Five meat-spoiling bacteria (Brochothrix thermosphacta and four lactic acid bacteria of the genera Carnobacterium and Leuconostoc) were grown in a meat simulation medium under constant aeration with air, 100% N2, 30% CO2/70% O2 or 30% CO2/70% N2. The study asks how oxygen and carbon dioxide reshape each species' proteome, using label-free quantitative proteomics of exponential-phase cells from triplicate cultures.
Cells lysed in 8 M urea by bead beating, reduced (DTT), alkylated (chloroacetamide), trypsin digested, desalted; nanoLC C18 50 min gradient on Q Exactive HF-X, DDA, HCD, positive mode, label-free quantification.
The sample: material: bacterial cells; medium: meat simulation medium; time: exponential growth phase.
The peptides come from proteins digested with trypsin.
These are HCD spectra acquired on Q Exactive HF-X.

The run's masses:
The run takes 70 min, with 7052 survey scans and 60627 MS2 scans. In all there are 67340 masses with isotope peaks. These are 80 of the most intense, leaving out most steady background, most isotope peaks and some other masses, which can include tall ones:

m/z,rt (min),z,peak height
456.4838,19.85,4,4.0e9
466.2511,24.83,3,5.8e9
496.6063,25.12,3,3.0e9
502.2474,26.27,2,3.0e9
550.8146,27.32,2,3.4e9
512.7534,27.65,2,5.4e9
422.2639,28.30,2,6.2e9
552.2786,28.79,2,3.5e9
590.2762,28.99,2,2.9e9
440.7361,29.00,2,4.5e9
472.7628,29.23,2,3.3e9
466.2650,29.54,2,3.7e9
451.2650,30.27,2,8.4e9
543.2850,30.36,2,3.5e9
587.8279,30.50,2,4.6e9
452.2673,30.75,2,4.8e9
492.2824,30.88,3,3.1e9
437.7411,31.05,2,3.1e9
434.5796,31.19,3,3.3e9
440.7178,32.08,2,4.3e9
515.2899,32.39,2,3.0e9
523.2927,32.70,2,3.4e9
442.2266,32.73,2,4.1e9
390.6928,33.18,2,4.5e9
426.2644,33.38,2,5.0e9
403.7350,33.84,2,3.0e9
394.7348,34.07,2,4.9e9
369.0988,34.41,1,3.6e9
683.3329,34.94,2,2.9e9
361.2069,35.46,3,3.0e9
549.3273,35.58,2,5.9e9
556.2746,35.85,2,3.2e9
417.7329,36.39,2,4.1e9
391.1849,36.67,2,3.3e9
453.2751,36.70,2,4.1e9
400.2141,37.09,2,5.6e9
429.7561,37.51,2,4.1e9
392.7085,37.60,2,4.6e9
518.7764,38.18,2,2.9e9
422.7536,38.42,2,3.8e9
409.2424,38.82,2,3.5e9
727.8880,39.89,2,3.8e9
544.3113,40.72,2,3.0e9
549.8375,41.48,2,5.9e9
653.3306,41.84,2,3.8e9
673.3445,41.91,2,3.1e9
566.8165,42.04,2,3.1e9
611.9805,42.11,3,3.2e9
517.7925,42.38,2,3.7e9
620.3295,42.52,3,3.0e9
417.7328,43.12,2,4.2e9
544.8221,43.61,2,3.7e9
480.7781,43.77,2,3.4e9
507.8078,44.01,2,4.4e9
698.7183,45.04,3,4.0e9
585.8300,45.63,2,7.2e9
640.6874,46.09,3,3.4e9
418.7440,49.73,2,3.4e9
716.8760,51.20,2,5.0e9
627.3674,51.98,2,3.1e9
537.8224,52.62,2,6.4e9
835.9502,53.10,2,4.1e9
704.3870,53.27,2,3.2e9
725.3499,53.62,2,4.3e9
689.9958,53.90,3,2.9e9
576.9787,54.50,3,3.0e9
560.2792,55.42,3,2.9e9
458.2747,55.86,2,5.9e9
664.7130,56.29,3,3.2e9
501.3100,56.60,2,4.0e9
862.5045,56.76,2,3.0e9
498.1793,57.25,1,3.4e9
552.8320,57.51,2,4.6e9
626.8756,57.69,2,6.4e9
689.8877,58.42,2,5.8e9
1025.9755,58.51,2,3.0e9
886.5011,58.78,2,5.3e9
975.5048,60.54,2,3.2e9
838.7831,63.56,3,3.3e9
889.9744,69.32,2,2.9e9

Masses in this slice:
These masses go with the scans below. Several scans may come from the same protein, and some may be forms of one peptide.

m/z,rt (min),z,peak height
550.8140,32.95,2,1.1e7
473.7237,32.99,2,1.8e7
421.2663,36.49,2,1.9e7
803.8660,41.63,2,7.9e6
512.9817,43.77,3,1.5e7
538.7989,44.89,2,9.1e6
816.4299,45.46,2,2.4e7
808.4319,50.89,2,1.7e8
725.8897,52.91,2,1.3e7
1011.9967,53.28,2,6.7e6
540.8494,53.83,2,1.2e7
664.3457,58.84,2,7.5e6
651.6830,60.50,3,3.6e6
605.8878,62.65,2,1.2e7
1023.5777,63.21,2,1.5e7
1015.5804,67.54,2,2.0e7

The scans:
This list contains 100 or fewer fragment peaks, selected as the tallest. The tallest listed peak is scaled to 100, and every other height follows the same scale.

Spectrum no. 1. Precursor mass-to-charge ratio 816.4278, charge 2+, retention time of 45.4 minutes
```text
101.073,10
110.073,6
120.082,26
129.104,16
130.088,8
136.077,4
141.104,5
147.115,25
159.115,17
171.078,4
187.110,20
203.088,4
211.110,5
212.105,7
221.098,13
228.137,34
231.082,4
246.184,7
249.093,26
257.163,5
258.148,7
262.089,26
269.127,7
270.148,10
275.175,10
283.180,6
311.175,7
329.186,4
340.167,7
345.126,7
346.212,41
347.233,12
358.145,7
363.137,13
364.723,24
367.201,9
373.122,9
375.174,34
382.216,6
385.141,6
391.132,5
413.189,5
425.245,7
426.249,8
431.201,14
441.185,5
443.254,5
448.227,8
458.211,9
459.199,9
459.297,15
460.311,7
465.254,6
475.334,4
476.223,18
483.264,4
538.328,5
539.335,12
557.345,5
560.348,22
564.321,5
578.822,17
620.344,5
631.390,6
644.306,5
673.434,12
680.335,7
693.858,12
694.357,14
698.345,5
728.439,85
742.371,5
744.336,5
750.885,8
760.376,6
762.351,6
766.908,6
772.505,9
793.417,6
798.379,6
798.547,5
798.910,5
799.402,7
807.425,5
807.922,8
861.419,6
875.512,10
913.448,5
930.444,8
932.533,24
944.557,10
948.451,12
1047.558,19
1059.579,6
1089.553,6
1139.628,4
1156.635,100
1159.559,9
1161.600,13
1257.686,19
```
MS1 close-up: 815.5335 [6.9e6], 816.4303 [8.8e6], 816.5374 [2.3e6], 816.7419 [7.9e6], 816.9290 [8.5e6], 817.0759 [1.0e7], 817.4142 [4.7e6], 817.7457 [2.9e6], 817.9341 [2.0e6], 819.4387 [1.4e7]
Interpreted peaks: {"101.07": "immonium Q", "129.10": "y1-H2O", "130.09": "y1-NH3", "147.12": "y1", "211.11": "b2-NH3", "228.14": "b2", "257.16": "y2-H2O", "258.15": "y2-NH3", "275.18": "y2", "311.18": "b3-CH4SO", "329.19": "y3-NH3", "345.13": "internal NM[+15.9949]T-H2O", "346.21": "y3", "358.15": "b3-NH3", "363.14": "internal NM[+15.9949]T", "375.17": "b3", "385.14": "internal PDGD", "448.23": "a4", "458.21": "b4-H2O", "459.20": "b4-NH3", "459.30": "y4", "476.22": "b4", "560.35": "y5", "578.82": "y11++", "620.34": "y12-H2O++", "673.43": "y6", "693.86": "y13-H2O++", "694.36": "y13-NH3++", "750.89": "y14-H2O++", "772.51": "y7", "807.43": "precursor-H2O++", "807.92": "precursor-NH3++", "944.56": "y9", "1059.58": "y10", "1156.64": "y11", "1257.69": "y12"}
Putative IDs:
1) INM[+15.9949]TPDGDVLTIAQK [0.99]
Source protein: Thiamine-binding protein (KII88_06190, A0AB35G0B9)

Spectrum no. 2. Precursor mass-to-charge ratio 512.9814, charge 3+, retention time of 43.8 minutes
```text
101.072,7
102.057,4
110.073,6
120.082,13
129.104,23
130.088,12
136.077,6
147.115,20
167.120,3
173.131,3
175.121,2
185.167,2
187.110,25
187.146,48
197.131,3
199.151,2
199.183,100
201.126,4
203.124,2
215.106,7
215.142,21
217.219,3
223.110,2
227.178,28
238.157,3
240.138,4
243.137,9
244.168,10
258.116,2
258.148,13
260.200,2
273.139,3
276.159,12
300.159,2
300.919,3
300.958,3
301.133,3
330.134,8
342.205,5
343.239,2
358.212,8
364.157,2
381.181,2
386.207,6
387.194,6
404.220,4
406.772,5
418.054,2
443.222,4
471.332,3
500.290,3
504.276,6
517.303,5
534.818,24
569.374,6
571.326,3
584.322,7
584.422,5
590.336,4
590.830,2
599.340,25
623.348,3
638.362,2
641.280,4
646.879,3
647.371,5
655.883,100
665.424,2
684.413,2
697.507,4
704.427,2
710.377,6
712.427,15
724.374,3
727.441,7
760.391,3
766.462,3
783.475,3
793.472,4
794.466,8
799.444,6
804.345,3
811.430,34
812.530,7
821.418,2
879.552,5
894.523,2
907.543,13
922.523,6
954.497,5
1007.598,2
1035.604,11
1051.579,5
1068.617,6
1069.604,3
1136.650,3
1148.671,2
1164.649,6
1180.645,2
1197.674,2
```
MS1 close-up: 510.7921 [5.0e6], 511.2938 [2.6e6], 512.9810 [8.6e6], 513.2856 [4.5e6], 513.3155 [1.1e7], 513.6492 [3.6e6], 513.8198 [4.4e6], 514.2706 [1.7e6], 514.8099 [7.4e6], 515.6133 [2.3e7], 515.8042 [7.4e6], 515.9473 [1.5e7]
Interpreted peaks: {"101.07": "immonium Q", "102.06": "immonium E", "129.10": "y1-H2O", "130.09": "y1-NH3", "147.12": "y1", "199.18": "a2", "215.14": "internal LE-CO", "227.18": "b2", "243.14": "internal LE", "258.15": "y2-H2O", "276.16": "y2", "300.16": "internal LEG", "386.21": "y3-H2O", "387.19": "y3-NH3", "404.22": "y3", "517.30": "y4", "534.82": "y9++", "590.34": "y10-H2O++", "590.83": "y10-NH3++", "599.34": "y10++", "646.88": "y11-H2O++", "647.37": "y11-NH3++", "655.88": "y11++", "712.43": "y12++", "727.44": "y6", "793.47": "b7-NH3", "879.55": "a8", "907.54": "b8", "1180.65": "y10-NH3", "1197.67": "y10"}
Putative IDs:
1) LILEGQRPLLQEK [0.99]
Source protein: Shikimate kinase (aroK, A0AB35G1I5)
Likely co-fragmented peptide: DVDLIKVPK/2 at m/z 513.82, with b2 215.11, y2 244.17, b3 330.13, y3 343.24, b4 443.22, y4 471.33, y5 584.42, y6 697.51, b7 783.48, y7 812.53

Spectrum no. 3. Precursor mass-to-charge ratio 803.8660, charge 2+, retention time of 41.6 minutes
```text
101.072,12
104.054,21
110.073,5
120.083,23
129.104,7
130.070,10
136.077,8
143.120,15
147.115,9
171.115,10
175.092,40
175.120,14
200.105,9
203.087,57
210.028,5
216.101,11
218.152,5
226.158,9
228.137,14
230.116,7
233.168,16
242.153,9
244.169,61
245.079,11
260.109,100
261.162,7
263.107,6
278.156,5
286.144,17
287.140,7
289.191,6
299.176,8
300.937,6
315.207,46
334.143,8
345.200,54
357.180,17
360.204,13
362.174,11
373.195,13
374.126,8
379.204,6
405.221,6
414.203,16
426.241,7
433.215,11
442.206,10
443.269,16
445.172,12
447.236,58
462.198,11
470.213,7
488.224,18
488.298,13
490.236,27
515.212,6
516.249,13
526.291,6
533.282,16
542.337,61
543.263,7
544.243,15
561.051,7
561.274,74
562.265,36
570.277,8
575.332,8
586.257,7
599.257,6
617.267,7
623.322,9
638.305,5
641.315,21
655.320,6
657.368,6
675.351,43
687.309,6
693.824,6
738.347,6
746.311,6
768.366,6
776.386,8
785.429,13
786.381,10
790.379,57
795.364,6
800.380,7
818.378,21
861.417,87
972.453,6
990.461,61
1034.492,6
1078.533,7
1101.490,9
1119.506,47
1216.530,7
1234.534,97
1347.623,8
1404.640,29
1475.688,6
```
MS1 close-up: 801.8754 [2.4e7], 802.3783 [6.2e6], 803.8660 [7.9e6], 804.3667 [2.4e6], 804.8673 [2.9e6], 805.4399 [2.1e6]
Interpreted peaks: {"101.07": "immonium Q", "104.05": "immonium M", "143.12": "internal GL-CO", "171.12": "internal GL", "175.09": "a2", "175.12": "y1", "203.09": "b2", "242.15": "internal AGL", "245.08": "internal DE", "260.11": "b3", "286.14": "internal GLD", "345.20": "a4", "357.18": "internal AGLD", "360.20": "y3", "373.20": "b4", "374.13": "internal DEE", "447.24": "y4", "470.21": "b5-H2O", "488.22": "b5", "562.27": "y5", "599.26": "b6-H2O", "617.27": "b6", "675.35": "y6", "693.82": "y13-H2O++", "738.35": "y14++", "746.31": "b7", "790.38": "y7", "861.42": "y8", "972.45": "y9-H2O", "990.46": "y9", "1101.49": "y10-H2O", "1119.51": "y10", "1216.53": "y11-H2O", "1234.53": "y11", "1347.62": "y12", "1404.64": "y13", "1475.69": "y14"}
Putative IDs:
1) MAGLDEEADLDSGQR [0.99]
Source protein: Zinc metalloprotease (rseP, A0AB35G0J0)

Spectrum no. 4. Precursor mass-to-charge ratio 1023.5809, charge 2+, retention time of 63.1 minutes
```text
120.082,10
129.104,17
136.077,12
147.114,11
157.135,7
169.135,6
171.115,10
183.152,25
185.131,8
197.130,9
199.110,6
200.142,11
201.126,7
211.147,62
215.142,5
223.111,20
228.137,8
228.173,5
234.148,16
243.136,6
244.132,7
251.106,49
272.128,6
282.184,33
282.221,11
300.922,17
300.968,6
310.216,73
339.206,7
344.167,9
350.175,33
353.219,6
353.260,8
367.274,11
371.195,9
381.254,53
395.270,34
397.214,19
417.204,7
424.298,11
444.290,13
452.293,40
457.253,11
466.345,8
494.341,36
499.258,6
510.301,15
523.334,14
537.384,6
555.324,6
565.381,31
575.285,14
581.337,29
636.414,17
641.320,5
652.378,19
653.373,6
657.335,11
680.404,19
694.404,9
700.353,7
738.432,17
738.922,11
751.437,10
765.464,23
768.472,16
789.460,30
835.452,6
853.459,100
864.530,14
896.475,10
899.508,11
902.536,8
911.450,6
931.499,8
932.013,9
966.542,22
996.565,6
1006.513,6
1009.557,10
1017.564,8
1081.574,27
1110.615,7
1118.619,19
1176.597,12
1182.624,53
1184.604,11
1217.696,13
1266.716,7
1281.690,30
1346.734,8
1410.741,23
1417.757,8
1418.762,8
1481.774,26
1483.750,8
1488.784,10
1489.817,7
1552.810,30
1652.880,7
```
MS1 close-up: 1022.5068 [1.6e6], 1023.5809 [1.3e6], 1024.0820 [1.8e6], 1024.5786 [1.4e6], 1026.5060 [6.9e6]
Interpreted peaks: {"129.10": "y1-H2O", "136.08": "immonium Y", "147.11": "y1", "157.14": "a2", "185.13": "b2", "234.15": "y2", "272.13": "internal AAE", "282.18": "b3", "310.22": "internal PLV", "344.17": "internal PVM[+15.9949]", "367.27": "a4", "371.20": "internal VAAE", "381.25": "internal PLVA", "395.27": "b4", "397.21": "y3", "452.29": "internal PLVAA", "457.25": "internal IPVM[+15.9949]", "466.35": "a5", "494.34": "b5", "510.30": "y4", "537.38": "a6", "565.38": "b6", "581.34": "internal PLVAAE", "636.41": "b7", "657.34": "y5", "765.46": "b8", "789.46": "y7-CH4SO", "835.45": "y7-H2O", "853.46": "y7", "864.53": "b9", "966.54": "y8", "1081.57": "y9", "1118.62": "y10-CH4SO", "1182.62": "y10", "1217.70": "y11-CH4SO", "1281.69": "y11", "1346.73": "y12-CH4SO", "1410.74": "y12", "1481.77": "y13", "1552.81": "y14"}
Putative IDs:
1) ALPLVAAEVTDIPVM[+15.9949]LYSK [0.99]
Source protein: Thiamine-binding protein (KII88_06190, A0AB35G0B9)

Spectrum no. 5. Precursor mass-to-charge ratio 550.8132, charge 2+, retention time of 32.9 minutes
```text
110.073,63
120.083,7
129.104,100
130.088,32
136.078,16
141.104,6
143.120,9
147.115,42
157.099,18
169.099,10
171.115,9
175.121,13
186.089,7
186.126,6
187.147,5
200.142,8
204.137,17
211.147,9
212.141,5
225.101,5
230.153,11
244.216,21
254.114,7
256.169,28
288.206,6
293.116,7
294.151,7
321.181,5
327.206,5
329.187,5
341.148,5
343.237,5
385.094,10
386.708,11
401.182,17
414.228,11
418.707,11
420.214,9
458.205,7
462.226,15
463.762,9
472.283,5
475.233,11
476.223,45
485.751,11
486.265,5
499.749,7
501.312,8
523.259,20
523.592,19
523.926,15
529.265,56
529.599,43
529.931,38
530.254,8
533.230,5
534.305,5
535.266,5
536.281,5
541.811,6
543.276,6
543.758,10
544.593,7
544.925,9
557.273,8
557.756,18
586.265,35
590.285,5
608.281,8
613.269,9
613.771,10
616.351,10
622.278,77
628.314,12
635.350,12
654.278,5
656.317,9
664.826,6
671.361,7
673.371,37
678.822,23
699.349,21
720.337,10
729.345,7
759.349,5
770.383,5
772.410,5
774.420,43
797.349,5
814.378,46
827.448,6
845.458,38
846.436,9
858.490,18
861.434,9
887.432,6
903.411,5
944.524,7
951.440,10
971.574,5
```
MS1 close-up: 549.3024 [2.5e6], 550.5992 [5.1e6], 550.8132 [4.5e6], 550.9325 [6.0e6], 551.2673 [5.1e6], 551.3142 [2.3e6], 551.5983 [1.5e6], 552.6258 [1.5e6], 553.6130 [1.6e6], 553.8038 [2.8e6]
Interpreted peaks: {"129.10": "a2", "157.10": "b2", "175.12": "y1", "256.17": "b3", "327.21": "b4", "329.19": "internal VATG", "414.23": "y9-H2O++", "463.76": "y10-H2O++", "541.81": "precursor-H2O++", "616.35": "y6", "673.37": "y7", "774.42": "y8", "827.45": "y9-H2O", "845.46": "y9", "944.52": "y10"}
Putative IDs:
1) GVVATGGGVVER [0.99]
Source protein: Shikimate kinase (aroK, A0AB35G1I5)

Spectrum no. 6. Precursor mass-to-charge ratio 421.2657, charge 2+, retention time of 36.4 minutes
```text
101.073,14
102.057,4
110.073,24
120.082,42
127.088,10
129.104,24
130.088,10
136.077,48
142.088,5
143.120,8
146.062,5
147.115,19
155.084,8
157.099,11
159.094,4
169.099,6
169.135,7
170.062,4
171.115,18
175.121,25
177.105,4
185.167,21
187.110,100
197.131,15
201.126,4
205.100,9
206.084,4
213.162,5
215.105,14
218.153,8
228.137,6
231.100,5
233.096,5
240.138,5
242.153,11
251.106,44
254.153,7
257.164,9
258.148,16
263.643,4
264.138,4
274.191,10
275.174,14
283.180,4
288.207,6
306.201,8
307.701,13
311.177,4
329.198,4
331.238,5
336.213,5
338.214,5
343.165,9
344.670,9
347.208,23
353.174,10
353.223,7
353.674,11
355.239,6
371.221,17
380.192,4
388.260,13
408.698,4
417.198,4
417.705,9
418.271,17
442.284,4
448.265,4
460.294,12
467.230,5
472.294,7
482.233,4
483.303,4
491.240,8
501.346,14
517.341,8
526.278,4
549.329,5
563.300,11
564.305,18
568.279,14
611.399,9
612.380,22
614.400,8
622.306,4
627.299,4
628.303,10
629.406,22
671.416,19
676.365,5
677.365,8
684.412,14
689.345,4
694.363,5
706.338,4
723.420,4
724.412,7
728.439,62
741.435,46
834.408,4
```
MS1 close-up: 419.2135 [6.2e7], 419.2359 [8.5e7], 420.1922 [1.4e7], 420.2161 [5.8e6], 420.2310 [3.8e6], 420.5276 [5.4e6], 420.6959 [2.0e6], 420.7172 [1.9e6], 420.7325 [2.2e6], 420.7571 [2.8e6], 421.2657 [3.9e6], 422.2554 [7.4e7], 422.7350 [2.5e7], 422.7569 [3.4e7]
Interpreted peaks: {"129.10": "y1-H2O", "130.09": "y1-NH3", "143.12": "a2", "147.12": "y1", "171.12": "b2", "201.13": "y2-NH3", "218.15": "y2", "228.14": "b3", "307.70": "y6++", "331.24": "y3", "336.21": "y7++", "418.27": "y4", "517.34": "y5", "614.40": "y6", "671.42": "y7", "728.44": "y8"}
Putative IDs:
1) LGGPVSIAK [0.99]
Source protein: Zinc metalloprotease (rseP, A0AB35G0J0)
Likely co-fragmented peptide: DVQLIQK/2 at m/z 422.26, with b2 215.11, y2 275.17, b3 343.17, y3 388.26, y4 501.35, y5 629.41

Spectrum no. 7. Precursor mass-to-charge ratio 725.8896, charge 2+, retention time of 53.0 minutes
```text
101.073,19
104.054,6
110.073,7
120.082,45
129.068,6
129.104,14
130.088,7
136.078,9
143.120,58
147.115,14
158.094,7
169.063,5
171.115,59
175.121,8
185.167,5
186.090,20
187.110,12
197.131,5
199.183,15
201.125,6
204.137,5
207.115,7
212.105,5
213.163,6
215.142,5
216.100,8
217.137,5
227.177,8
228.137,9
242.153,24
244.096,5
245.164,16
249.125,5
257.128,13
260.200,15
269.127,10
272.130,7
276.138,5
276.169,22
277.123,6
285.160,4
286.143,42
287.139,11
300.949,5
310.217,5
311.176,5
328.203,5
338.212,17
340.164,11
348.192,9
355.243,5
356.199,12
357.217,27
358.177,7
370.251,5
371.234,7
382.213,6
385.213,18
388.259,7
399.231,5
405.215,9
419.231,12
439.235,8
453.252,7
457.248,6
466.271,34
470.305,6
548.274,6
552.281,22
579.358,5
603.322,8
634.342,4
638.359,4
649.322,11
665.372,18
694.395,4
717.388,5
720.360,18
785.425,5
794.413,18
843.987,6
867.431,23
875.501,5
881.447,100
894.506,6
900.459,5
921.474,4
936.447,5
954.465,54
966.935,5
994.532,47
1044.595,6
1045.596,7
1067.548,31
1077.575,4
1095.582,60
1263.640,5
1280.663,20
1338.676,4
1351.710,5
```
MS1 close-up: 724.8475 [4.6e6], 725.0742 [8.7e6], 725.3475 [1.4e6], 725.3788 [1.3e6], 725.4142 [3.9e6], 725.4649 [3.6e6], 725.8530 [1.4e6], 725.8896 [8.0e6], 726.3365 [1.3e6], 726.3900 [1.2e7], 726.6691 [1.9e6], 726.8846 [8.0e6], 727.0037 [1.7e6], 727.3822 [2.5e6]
Interpreted peaks: {"101.07": "immonium Q", "120.08": "immonium F", "129.07": "internal AG", "143.12": "a2", "158.09": "y1-NH3", "171.12": "b2", "175.12": "y1", "186.09": "internal GQ", "197.13": "internal TI-H2O", "201.13": "internal IS", "215.14": "internal TI", "228.14": "b3", "249.13": "internal FE-CO", "257.13": "internal AGQ", "269.13": "internal GQT-H2O", "276.17": "y2", "277.12": "internal FE", "287.14": "internal GQT", "328.20": "a4", "356.20": "b4", "358.18": "internal AGQT", "405.22": "y3", "439.24": "b5-H2O", "457.25": "b5", "552.28": "y4", "603.32": "y10-H2O++", "665.37": "y5", "794.41": "y6", "881.45": "y7", "994.53": "y8", "1077.58": "y9-H2O", "1095.58": "y9", "1263.64": "y11-NH3", "1280.66": "y11", "1351.71": "y12"}
Putative IDs:
1) VAGQTISEIFETR [0.99]
Source protein: Shikimate kinase (aroK, A0AB35G1I5)

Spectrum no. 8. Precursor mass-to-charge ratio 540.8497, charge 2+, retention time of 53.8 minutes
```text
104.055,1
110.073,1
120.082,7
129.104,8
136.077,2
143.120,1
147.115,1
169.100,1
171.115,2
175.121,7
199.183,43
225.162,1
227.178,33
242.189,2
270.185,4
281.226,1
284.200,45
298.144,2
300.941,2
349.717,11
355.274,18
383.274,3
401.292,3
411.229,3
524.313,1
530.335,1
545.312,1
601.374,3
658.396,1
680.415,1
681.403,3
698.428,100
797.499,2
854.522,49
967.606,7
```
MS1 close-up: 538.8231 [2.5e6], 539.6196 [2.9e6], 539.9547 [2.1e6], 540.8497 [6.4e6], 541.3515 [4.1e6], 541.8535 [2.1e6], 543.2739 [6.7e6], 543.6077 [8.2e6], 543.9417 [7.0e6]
Interpreted peaks: {"143.12": "internal LG-CO", "169.10": "internal PA", "171.12": "internal LG", "175.12": "y1", "199.18": "a2", "227.18": "b2", "270.19": "internal LGV", "284.20": "b3", "298.14": "internal PAE", "349.72": "y6++", "355.27": "a4", "383.27": "b4", "401.29": "y3", "411.23": "internal PAEI", "524.31": "internal PAEII", "530.34": "y4", "601.37": "y5", "680.42": "y6-H2O", "681.40": "y6-NH3", "698.43": "y6", "797.50": "y7", "854.52": "y8", "967.61": "y9"}
Putative IDs:
1) ILGVPAEIIR [0.99]
Source protein: CinA family protein (KIJ12_04475, A0A9Q3XST7)

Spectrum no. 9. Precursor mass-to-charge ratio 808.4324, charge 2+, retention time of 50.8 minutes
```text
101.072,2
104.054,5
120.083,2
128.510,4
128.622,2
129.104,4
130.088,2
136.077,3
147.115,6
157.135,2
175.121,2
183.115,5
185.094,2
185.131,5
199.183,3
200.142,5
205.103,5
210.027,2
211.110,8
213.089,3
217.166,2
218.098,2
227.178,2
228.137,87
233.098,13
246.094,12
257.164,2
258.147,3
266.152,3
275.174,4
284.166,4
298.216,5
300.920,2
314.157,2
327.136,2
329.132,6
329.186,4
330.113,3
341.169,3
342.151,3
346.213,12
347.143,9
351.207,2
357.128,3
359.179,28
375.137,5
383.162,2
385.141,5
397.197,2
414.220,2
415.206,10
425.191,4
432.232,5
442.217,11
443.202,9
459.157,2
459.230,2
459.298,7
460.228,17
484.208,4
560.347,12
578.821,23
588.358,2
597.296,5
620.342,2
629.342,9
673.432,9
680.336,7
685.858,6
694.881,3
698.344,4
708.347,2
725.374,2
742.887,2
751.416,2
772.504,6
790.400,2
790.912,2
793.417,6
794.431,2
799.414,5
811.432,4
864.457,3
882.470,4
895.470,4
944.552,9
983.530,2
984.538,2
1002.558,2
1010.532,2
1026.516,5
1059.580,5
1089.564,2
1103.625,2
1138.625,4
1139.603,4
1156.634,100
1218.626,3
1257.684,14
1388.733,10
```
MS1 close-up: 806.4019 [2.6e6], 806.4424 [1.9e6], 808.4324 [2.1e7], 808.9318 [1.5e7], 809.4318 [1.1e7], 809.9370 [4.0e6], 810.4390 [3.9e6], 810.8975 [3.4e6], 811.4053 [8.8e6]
Compared with scan 1, the neutral mass is about 15.99 Da lighter. The peaks in common include that scan's y5, y6, y7, y9, y10, y11, y11++ and y12. Shifted by that mass: that scan's b3 to 359.18, b4 to 460.23.
Interpreted peaks: {"101.07": "immonium Q", "104.05": "immonium M", "129.10": "y1-H2O", "130.09": "y1-NH3", "147.12": "y1", "157.14": "internal IA-CO", "185.09": "internal PD-CO", "185.13": "internal IA", "200.14": "a2", "205.10": "internal MT-CO", "211.11": "b2-NH3", "213.09": "internal PD", "218.10": "internal NM-CO", "228.14": "b2", "233.10": "internal MT", "246.09": "internal NM", "257.16": "y2-H2O", "258.15": "y2-NH3", "275.17": "y2", "329.13": "internal NMT-H2O", "329.19": "y3-NH3", "341.17": "b3-H2O", "342.15": "b3-NH3", "346.21": "y3", "347.14": "internal NMT", "359.18": "b3", "385.14": "internal PDGD", "432.23": "a4", "442.22": "b4-H2O", "443.20": "b4-NH3", "459.30": "y4", "460.23": "b4", "484.21": "internal PDGDV", "560.35": "y5", "578.82": "y11++", "597.30": "internal PDGDVL", "620.34": "y12-H2O++", "629.34": "y12++", "673.43": "y6", "685.86": "y13-H2O++", "742.89": "y14-H2O++", "772.50": "y7", "944.55": "y9", "1059.58": "y10", "1138.63": "y11-H2O", "1139.60": "y11-NH3", "1156.63": "y11", "1257.68": "y12", "1388.73": "y13"}
Putative IDs:
1) INMTPDGDVLTIAQK [0.99]
Source protein: Thiamine-binding protein (KII88_06190, A0AB35G0B9)
Likely co-fragmented peptide: QTDMIMGSYGIGVSR/2 at m/z 807.90, with y1 175.12, y6 588.36, y7 751.42, y9 895.47, y10 1026.52

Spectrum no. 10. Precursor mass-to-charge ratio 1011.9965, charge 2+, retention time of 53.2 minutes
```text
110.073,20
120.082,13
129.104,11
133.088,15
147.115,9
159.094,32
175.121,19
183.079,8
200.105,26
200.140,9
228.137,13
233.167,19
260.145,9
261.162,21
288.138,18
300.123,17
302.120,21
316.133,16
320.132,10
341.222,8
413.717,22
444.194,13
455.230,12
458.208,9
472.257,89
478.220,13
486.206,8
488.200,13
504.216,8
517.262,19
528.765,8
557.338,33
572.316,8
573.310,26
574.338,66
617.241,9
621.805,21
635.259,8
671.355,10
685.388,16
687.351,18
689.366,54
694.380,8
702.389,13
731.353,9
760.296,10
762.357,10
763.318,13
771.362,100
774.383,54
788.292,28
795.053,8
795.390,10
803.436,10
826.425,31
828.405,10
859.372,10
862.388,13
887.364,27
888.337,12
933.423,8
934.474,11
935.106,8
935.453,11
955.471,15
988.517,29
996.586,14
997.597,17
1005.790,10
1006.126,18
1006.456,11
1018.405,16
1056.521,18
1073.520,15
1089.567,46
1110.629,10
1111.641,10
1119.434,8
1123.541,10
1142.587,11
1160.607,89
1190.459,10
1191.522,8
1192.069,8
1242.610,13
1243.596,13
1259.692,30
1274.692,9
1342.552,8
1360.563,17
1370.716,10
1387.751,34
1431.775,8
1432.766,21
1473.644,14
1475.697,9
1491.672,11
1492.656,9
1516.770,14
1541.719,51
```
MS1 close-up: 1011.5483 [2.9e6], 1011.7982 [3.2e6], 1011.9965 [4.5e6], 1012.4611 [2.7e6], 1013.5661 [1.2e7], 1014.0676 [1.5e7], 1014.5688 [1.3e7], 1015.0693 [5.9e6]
Interpreted peaks: {"129.10": "y1-H2O", "147.12": "y1", "159.09": "immonium W", "261.16": "y2", "302.12": "b3-H2O", "320.13": "b3", "444.19": "internal WEQ", "455.23": "y4-NH3", "472.26": "y4", "488.20": "b4-H2O", "504.22": "internal STWE", "573.31": "y5", "617.24": "b5-H2O", "635.26": "b5", "687.35": "y6", "763.32": "b6", "774.38": "y7", "862.39": "b7", "933.42": "b8", "988.52": "y9", "1089.57": "y10", "1142.59": "y11-H2O", "1160.61": "y11", "1370.72": "y13-NH3", "1516.77": "y14"}
Putative IDs:
1) MSTWEQVATTISNTPNNK at M+1 [0.99]
Source protein: Zinc metalloprotease (rseP, A0AB35G0J0)

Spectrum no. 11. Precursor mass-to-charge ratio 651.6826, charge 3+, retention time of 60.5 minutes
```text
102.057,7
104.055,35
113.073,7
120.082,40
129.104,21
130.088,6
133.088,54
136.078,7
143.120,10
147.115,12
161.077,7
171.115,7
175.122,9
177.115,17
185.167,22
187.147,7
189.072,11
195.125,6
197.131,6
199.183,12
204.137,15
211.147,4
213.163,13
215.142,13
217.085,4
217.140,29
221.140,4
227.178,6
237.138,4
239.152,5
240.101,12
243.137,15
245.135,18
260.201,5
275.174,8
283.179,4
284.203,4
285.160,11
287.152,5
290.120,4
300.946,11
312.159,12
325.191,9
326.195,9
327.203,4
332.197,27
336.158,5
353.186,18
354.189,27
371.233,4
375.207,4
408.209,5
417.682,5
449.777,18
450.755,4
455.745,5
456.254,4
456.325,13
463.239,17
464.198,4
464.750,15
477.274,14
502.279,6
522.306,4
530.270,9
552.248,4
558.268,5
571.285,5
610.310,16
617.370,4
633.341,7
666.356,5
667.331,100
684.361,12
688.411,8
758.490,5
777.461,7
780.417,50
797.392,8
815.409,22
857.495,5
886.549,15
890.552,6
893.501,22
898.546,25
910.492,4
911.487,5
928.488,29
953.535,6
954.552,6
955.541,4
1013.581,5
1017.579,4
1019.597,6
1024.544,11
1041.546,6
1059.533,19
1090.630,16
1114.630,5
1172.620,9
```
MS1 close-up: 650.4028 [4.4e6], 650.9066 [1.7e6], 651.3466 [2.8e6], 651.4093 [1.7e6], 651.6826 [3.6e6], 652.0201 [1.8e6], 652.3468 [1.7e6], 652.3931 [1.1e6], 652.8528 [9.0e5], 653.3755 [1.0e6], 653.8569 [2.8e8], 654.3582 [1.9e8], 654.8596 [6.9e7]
Interpreted peaks: {"102.06": "immonium E", "104.06": "immonium M", "120.08": "immonium F", "129.10": "y1-H2O", "130.09": "y1-NH3", "143.12": "internal IG-CO", "147.12": "y1", "161.08": "internal MG-CO", "171.12": "internal IG", "187.15": "internal TL-CO", "189.07": "internal MG", "197.13": "internal TL-H2O", "199.18": "internal LI-CO", "204.14": "y2", "215.14": "internal TL", "217.09": "internal DT", "217.14": "a2", "227.18": "internal LI", "245.14": "b2", "275.17": "y3", "284.20": "internal LIG", "332.20": "y4", "371.23": "internal IKE", "408.21": "b7++", "455.75": "b8-H2O++", "463.24": "y5", "464.75": "b8++", "502.28": "b4", "530.27": "b9++", "558.27": "internal PDTLM", "610.31": "y6", "667.33": "y7", "780.42": "y8", "797.39": "b7-H2O", "815.41": "b7", "893.50": "y9", "928.49": "b8", "1024.54": "y10", "1059.53": "b9", "1172.62": "b10"}
Putative IDs:
1) MIKEPDTLMLIGFMGAGK at M+1 [0.99]
Source protein: Shikimate kinase (aroK, A0AB35G1I5)

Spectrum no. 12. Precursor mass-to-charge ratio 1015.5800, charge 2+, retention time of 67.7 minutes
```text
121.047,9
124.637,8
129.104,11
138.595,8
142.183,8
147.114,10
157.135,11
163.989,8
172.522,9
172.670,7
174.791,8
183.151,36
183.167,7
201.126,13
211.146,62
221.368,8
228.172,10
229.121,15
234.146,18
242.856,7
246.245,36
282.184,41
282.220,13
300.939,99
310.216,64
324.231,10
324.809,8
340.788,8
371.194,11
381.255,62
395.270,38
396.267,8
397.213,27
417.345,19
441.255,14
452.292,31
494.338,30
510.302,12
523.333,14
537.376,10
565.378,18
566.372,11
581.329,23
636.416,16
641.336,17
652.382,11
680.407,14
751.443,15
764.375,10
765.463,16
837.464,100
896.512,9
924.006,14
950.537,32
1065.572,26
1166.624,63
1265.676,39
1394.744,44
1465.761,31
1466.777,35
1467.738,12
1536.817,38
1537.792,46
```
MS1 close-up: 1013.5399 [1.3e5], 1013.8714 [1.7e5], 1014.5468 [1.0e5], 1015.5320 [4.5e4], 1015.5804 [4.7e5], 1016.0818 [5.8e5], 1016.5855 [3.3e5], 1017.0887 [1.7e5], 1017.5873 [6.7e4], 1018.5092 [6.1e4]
Against scan 4, this peptide measures about 16.00 Da lighter. Recurring here: that scan's b5, b6, b7, b8, y1, y2, y3 and y4. Moved by the same mass: that scan's y5 to 641.34, y7 to 837.46, y8 to 950.54, y9 to 1065.57, y10 to 1166.62.
Interpreted peaks: {"129.10": "y1-H2O", "147.11": "y1", "157.14": "a2", "183.15": "internal LP-CO", "201.13": "internal VT", "211.15": "internal LP", "229.12": "internal EV", "234.15": "y2", "282.18": "b3", "310.22": "internal PLV", "324.23": "internal LPL", "371.19": "internal VAAE", "381.26": "internal PLVA", "395.27": "b4", "397.21": "y3", "441.26": "internal IPVM", "452.29": "internal PLVAA", "494.34": "b5", "510.30": "y4", "565.38": "b6", "636.42": "b7", "641.34": "y5", "765.46": "b8", "837.46": "y7", "950.54": "y8", "1065.57": "y9", "1166.62": "y10", "1265.68": "y11", "1394.74": "y12", "1465.76": "y13", "1536.82": "y14"}
Putative IDs:
1) ALPLVAAEVTDIPVMLYSK [0.99]
Source protein: Thiamine-binding protein (KII88_06190, A0AB35G0B9)

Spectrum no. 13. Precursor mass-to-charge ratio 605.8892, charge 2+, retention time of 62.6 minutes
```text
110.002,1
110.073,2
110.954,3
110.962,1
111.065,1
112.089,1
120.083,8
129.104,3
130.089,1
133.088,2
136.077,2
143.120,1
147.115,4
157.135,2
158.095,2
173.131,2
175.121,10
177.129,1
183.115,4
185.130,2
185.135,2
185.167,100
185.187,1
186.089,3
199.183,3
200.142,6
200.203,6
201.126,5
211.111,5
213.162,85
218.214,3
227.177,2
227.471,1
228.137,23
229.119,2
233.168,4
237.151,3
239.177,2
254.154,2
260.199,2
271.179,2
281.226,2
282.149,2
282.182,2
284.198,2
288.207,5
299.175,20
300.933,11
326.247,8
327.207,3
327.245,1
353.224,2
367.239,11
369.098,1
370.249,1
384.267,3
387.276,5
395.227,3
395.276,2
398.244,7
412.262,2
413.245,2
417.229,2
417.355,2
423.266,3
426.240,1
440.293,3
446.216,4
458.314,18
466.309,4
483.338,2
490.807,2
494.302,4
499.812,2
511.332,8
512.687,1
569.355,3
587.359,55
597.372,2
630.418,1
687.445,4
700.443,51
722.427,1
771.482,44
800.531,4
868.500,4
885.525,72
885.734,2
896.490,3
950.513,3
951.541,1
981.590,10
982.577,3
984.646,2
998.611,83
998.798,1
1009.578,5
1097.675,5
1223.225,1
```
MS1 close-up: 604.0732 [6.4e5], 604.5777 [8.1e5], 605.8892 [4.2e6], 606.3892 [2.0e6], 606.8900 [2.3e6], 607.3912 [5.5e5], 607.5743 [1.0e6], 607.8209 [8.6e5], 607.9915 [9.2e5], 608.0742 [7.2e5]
Interpreted peaks: {"112.09": "immonium R-NH3", "157.14": "internal AI-CO", "158.10": "y1-NH3", "175.12": "y1", "185.13": "internal AI", "185.17": "a2", "186.09": "internal NA", "200.14": "internal LN-CO", "213.16": "b2", "228.14": "internal LN", "271.18": "y2-NH3", "284.20": "internal AVL", "288.21": "y2", "299.18": "internal LNA", "326.25": "b3", "327.21": "internal VLN", "370.25": "y3-NH3", "387.28": "y3", "398.24": "internal VLNA", "412.26": "internal LNAI", "413.25": "internal IEAV", "423.27": "b4-NH3", "440.29": "b4", "458.31": "y4", "483.34": "a5", "490.81": "y9-H2O++", "494.30": "b5-NH3", "499.81": "y9++", "511.33": "b5", "587.36": "y5", "597.37": "precursor-NH3++", "700.44": "y6", "771.48": "y7", "868.50": "y8-NH3", "885.53": "y8", "981.59": "y9-NH3", "998.61": "y9", "1097.68": "y10"}
Putative IDs:
1) LVLNAIEAVLR [0.99]
Source protein: Zinc metalloprotease (rseP, A0AB35G0J0)

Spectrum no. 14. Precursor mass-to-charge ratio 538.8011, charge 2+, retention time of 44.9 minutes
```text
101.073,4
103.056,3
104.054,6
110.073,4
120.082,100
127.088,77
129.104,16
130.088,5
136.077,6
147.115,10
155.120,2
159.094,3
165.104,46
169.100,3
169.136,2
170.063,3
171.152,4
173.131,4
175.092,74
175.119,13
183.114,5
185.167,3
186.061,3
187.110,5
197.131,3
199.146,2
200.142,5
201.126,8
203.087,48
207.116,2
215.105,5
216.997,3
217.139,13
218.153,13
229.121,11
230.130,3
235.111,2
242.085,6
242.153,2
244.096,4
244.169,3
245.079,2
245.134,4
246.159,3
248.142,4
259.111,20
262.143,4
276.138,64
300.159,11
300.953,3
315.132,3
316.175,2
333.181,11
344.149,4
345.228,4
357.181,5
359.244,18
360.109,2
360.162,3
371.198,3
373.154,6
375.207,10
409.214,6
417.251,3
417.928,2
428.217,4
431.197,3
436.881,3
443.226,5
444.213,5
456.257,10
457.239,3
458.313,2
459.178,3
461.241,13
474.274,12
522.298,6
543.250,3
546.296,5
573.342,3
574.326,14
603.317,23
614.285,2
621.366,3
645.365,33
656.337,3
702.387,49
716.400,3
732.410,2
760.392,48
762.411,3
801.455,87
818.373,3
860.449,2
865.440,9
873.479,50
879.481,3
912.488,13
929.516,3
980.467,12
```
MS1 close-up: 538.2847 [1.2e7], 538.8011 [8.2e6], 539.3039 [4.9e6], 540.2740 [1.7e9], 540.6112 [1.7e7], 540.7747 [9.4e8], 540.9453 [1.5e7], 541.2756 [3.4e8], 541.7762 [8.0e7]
Interpreted peaks: {"101.07": "immonium Q", "120.08": "immonium F", "175.12": "y1", "246.16": "y2", "248.14": "a2", "259.11": "b2-NH3", "276.14": "b2", "300.16": "internal DIA", "344.15": "internal VED", "359.24": "y3", "375.21": "b3", "474.27": "b4", "603.32": "b5", "702.39": "y6", "801.46": "y7", "912.49": "y8-NH3", "929.52": "y8"}
Putative IDs:
1) FQVVEDIAR [0.90]
Source protein: Shikimate kinase (aroK, A0AB35G1I5)
Likely co-fragmented peptide: AMLDALQDAK/2 at m/z 538.28, with y1 147.12, b2 203.09, y2 218.15, b3 316.18, y3 333.18, b4 431.20, y4 461.24, y5 574.33, y6 645.37, y7 760.39, y8 873.48

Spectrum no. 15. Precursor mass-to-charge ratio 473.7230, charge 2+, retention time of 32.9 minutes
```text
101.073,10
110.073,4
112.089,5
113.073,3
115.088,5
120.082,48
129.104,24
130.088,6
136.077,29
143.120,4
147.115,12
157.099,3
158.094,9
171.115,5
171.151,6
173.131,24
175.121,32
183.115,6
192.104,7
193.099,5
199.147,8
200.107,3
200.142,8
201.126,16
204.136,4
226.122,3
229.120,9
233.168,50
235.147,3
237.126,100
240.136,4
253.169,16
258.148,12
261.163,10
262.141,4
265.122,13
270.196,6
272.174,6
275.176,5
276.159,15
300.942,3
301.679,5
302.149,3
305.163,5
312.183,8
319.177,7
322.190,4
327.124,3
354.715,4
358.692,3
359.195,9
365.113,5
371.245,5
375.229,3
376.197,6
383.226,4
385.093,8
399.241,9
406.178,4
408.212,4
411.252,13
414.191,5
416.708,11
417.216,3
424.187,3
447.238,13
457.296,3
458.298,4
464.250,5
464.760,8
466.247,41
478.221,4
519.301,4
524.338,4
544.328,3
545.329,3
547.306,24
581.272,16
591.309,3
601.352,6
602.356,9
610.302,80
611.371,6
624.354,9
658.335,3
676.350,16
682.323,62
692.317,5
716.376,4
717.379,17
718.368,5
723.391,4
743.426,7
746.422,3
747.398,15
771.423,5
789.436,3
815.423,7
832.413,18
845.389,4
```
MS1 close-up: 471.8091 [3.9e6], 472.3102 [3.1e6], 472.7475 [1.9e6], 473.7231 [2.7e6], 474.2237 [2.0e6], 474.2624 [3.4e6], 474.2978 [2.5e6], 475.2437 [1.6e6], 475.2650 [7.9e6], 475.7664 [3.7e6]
Interpreted peaks: {"112.09": "immonium R-NH3", "120.08": "immonium F", "136.08": "immonium Y", "158.09": "y1-NH3", "175.12": "y1", "237.13": "a2", "265.12": "b2", "302.15": "y3-NH3", "319.18": "y3", "414.19": "y7-H2O++", "466.25": "y4", "581.27": "y5", "682.32": "y6", "845.39": "y7"}
Putative IDs:
1) TYTDFGSR [0.99]
Source protein: Zinc metalloprotease (rseP, A0AB35G0J0)

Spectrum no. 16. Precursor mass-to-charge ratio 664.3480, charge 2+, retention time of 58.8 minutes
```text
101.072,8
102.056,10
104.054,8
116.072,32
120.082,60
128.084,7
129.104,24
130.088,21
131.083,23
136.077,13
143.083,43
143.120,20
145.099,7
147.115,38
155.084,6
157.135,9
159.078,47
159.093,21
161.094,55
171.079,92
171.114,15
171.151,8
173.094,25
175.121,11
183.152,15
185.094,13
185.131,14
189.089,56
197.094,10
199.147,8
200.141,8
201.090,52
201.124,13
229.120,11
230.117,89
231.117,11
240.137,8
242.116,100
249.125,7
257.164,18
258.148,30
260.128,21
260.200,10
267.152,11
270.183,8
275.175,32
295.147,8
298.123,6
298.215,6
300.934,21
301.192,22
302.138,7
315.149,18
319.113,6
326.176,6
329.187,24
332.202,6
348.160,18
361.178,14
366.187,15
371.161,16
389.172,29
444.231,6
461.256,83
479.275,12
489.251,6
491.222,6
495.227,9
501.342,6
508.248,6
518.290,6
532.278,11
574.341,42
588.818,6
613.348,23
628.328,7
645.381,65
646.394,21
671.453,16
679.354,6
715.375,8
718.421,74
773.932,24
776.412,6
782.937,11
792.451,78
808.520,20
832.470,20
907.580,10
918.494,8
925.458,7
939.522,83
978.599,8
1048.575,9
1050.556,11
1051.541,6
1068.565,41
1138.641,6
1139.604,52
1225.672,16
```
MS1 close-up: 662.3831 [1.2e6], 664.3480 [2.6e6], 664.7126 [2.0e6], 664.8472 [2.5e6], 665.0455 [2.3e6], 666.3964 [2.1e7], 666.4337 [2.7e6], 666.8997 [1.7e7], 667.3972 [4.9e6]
Interpreted peaks: {"101.07": "immonium Q", "102.06": "immonium E", "120.08": "immonium F", "129.10": "y1-H2O", "130.09": "y1-NH3", "145.10": "internal TA-CO", "147.12": "y1", "155.08": "internal TA-H2O", "157.14": "internal AL-CO", "159.09": "immonium W", "161.09": "a2", "171.08": "b2-H2O", "173.09": "internal TA", "185.13": "internal AL", "189.09": "b2", "201.09": "internal AE", "242.12": "b3-H2O", "257.16": "y2-H2O", "258.15": "y2-NH3", "260.13": "b3", "267.15": "internal FF-CO", "275.18": "y2", "295.15": "internal FF", "302.14": "internal TAE", "315.15": "internal WQ", "332.20": "internal FAL", "348.16": "internal AEF", "361.18": "a4", "366.19": "internal FFA", "371.16": "b4-H2O", "389.17": "b4", "444.23": "y3-NH3", "461.26": "y3", "479.28": "internal FFAL", "495.23": "internal AEFF", "574.34": "y4", "645.38": "y5", "792.45": "y6", "939.52": "y7", "1050.56": "y8-H2O", "1051.54": "y8-NH3", "1068.57": "y8", "1139.60": "y9"}
Putative IDs:
1) STAEFFALWQK [0.99]
Source protein: Shikimate kinase (aroK, A0AB35G1I5)

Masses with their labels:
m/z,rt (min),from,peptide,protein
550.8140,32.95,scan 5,GVVATGGGVVER,aroK
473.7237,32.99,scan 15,TYTDFGSR,rseP
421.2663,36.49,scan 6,LGGPVSIAK,rseP
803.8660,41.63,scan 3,MAGLDEEADLDSGQR,rseP
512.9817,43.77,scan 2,LILEGQRPLLQEK,aroK
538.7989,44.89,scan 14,FQVVEDIAR,aroK
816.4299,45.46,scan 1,INM[+15.9949]TPDGDVLTIAQK,Thiamine-binding protein (A0AB35G0B9)
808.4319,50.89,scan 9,INMTPDGDVLTIAQK,Thiamine-binding protein (A0AB35G0B9)
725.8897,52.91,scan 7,VAGQTISEIFETR,aroK
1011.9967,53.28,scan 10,MSTWEQVATTISNTPNNK at M+1,rseP
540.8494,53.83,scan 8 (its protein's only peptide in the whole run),ILGVPAEIIR,CinA family protein (A0A9Q3XST7) (rests on one peptide)
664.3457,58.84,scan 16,STAEFFALWQK,aroK
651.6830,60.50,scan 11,MIKEPDTLMLIGFMGAGK at M+1,aroK
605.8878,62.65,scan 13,LVLNAIEAVLR,rseP
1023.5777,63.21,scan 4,ALPLVAAEVTDIPVM[+15.9949]LYSK,Thiamine-binding protein (A0AB35G0B9)
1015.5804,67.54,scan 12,ALPLVAAEVTDIPVMLYSK,Thiamine-binding protein (A0AB35G0B9)

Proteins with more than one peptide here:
- Scans 1, 4, 9 and 12: 2 peptides of Thiamine-binding protein (KII88_06190, A0AB35G0B9). These scans cover residues 62-95 of its 102 residues.
- Scans 2, 5, 7, 11, 14 and 16: 6 peptides of Shikimate kinase (aroK, A0AB35G1I5). These scans cover residues 1-18, 43-55, 76-87, 115-138 and 200-208 of its 266 residues.
- Scans 3, 6, 10, 13 and 15: 5 peptides of Zinc metalloprotease (rseP, A0AB35G0J0). These scans cover residues 69-83, 233-250, 287-294, 326-334 and 374-384 of its 417 residues.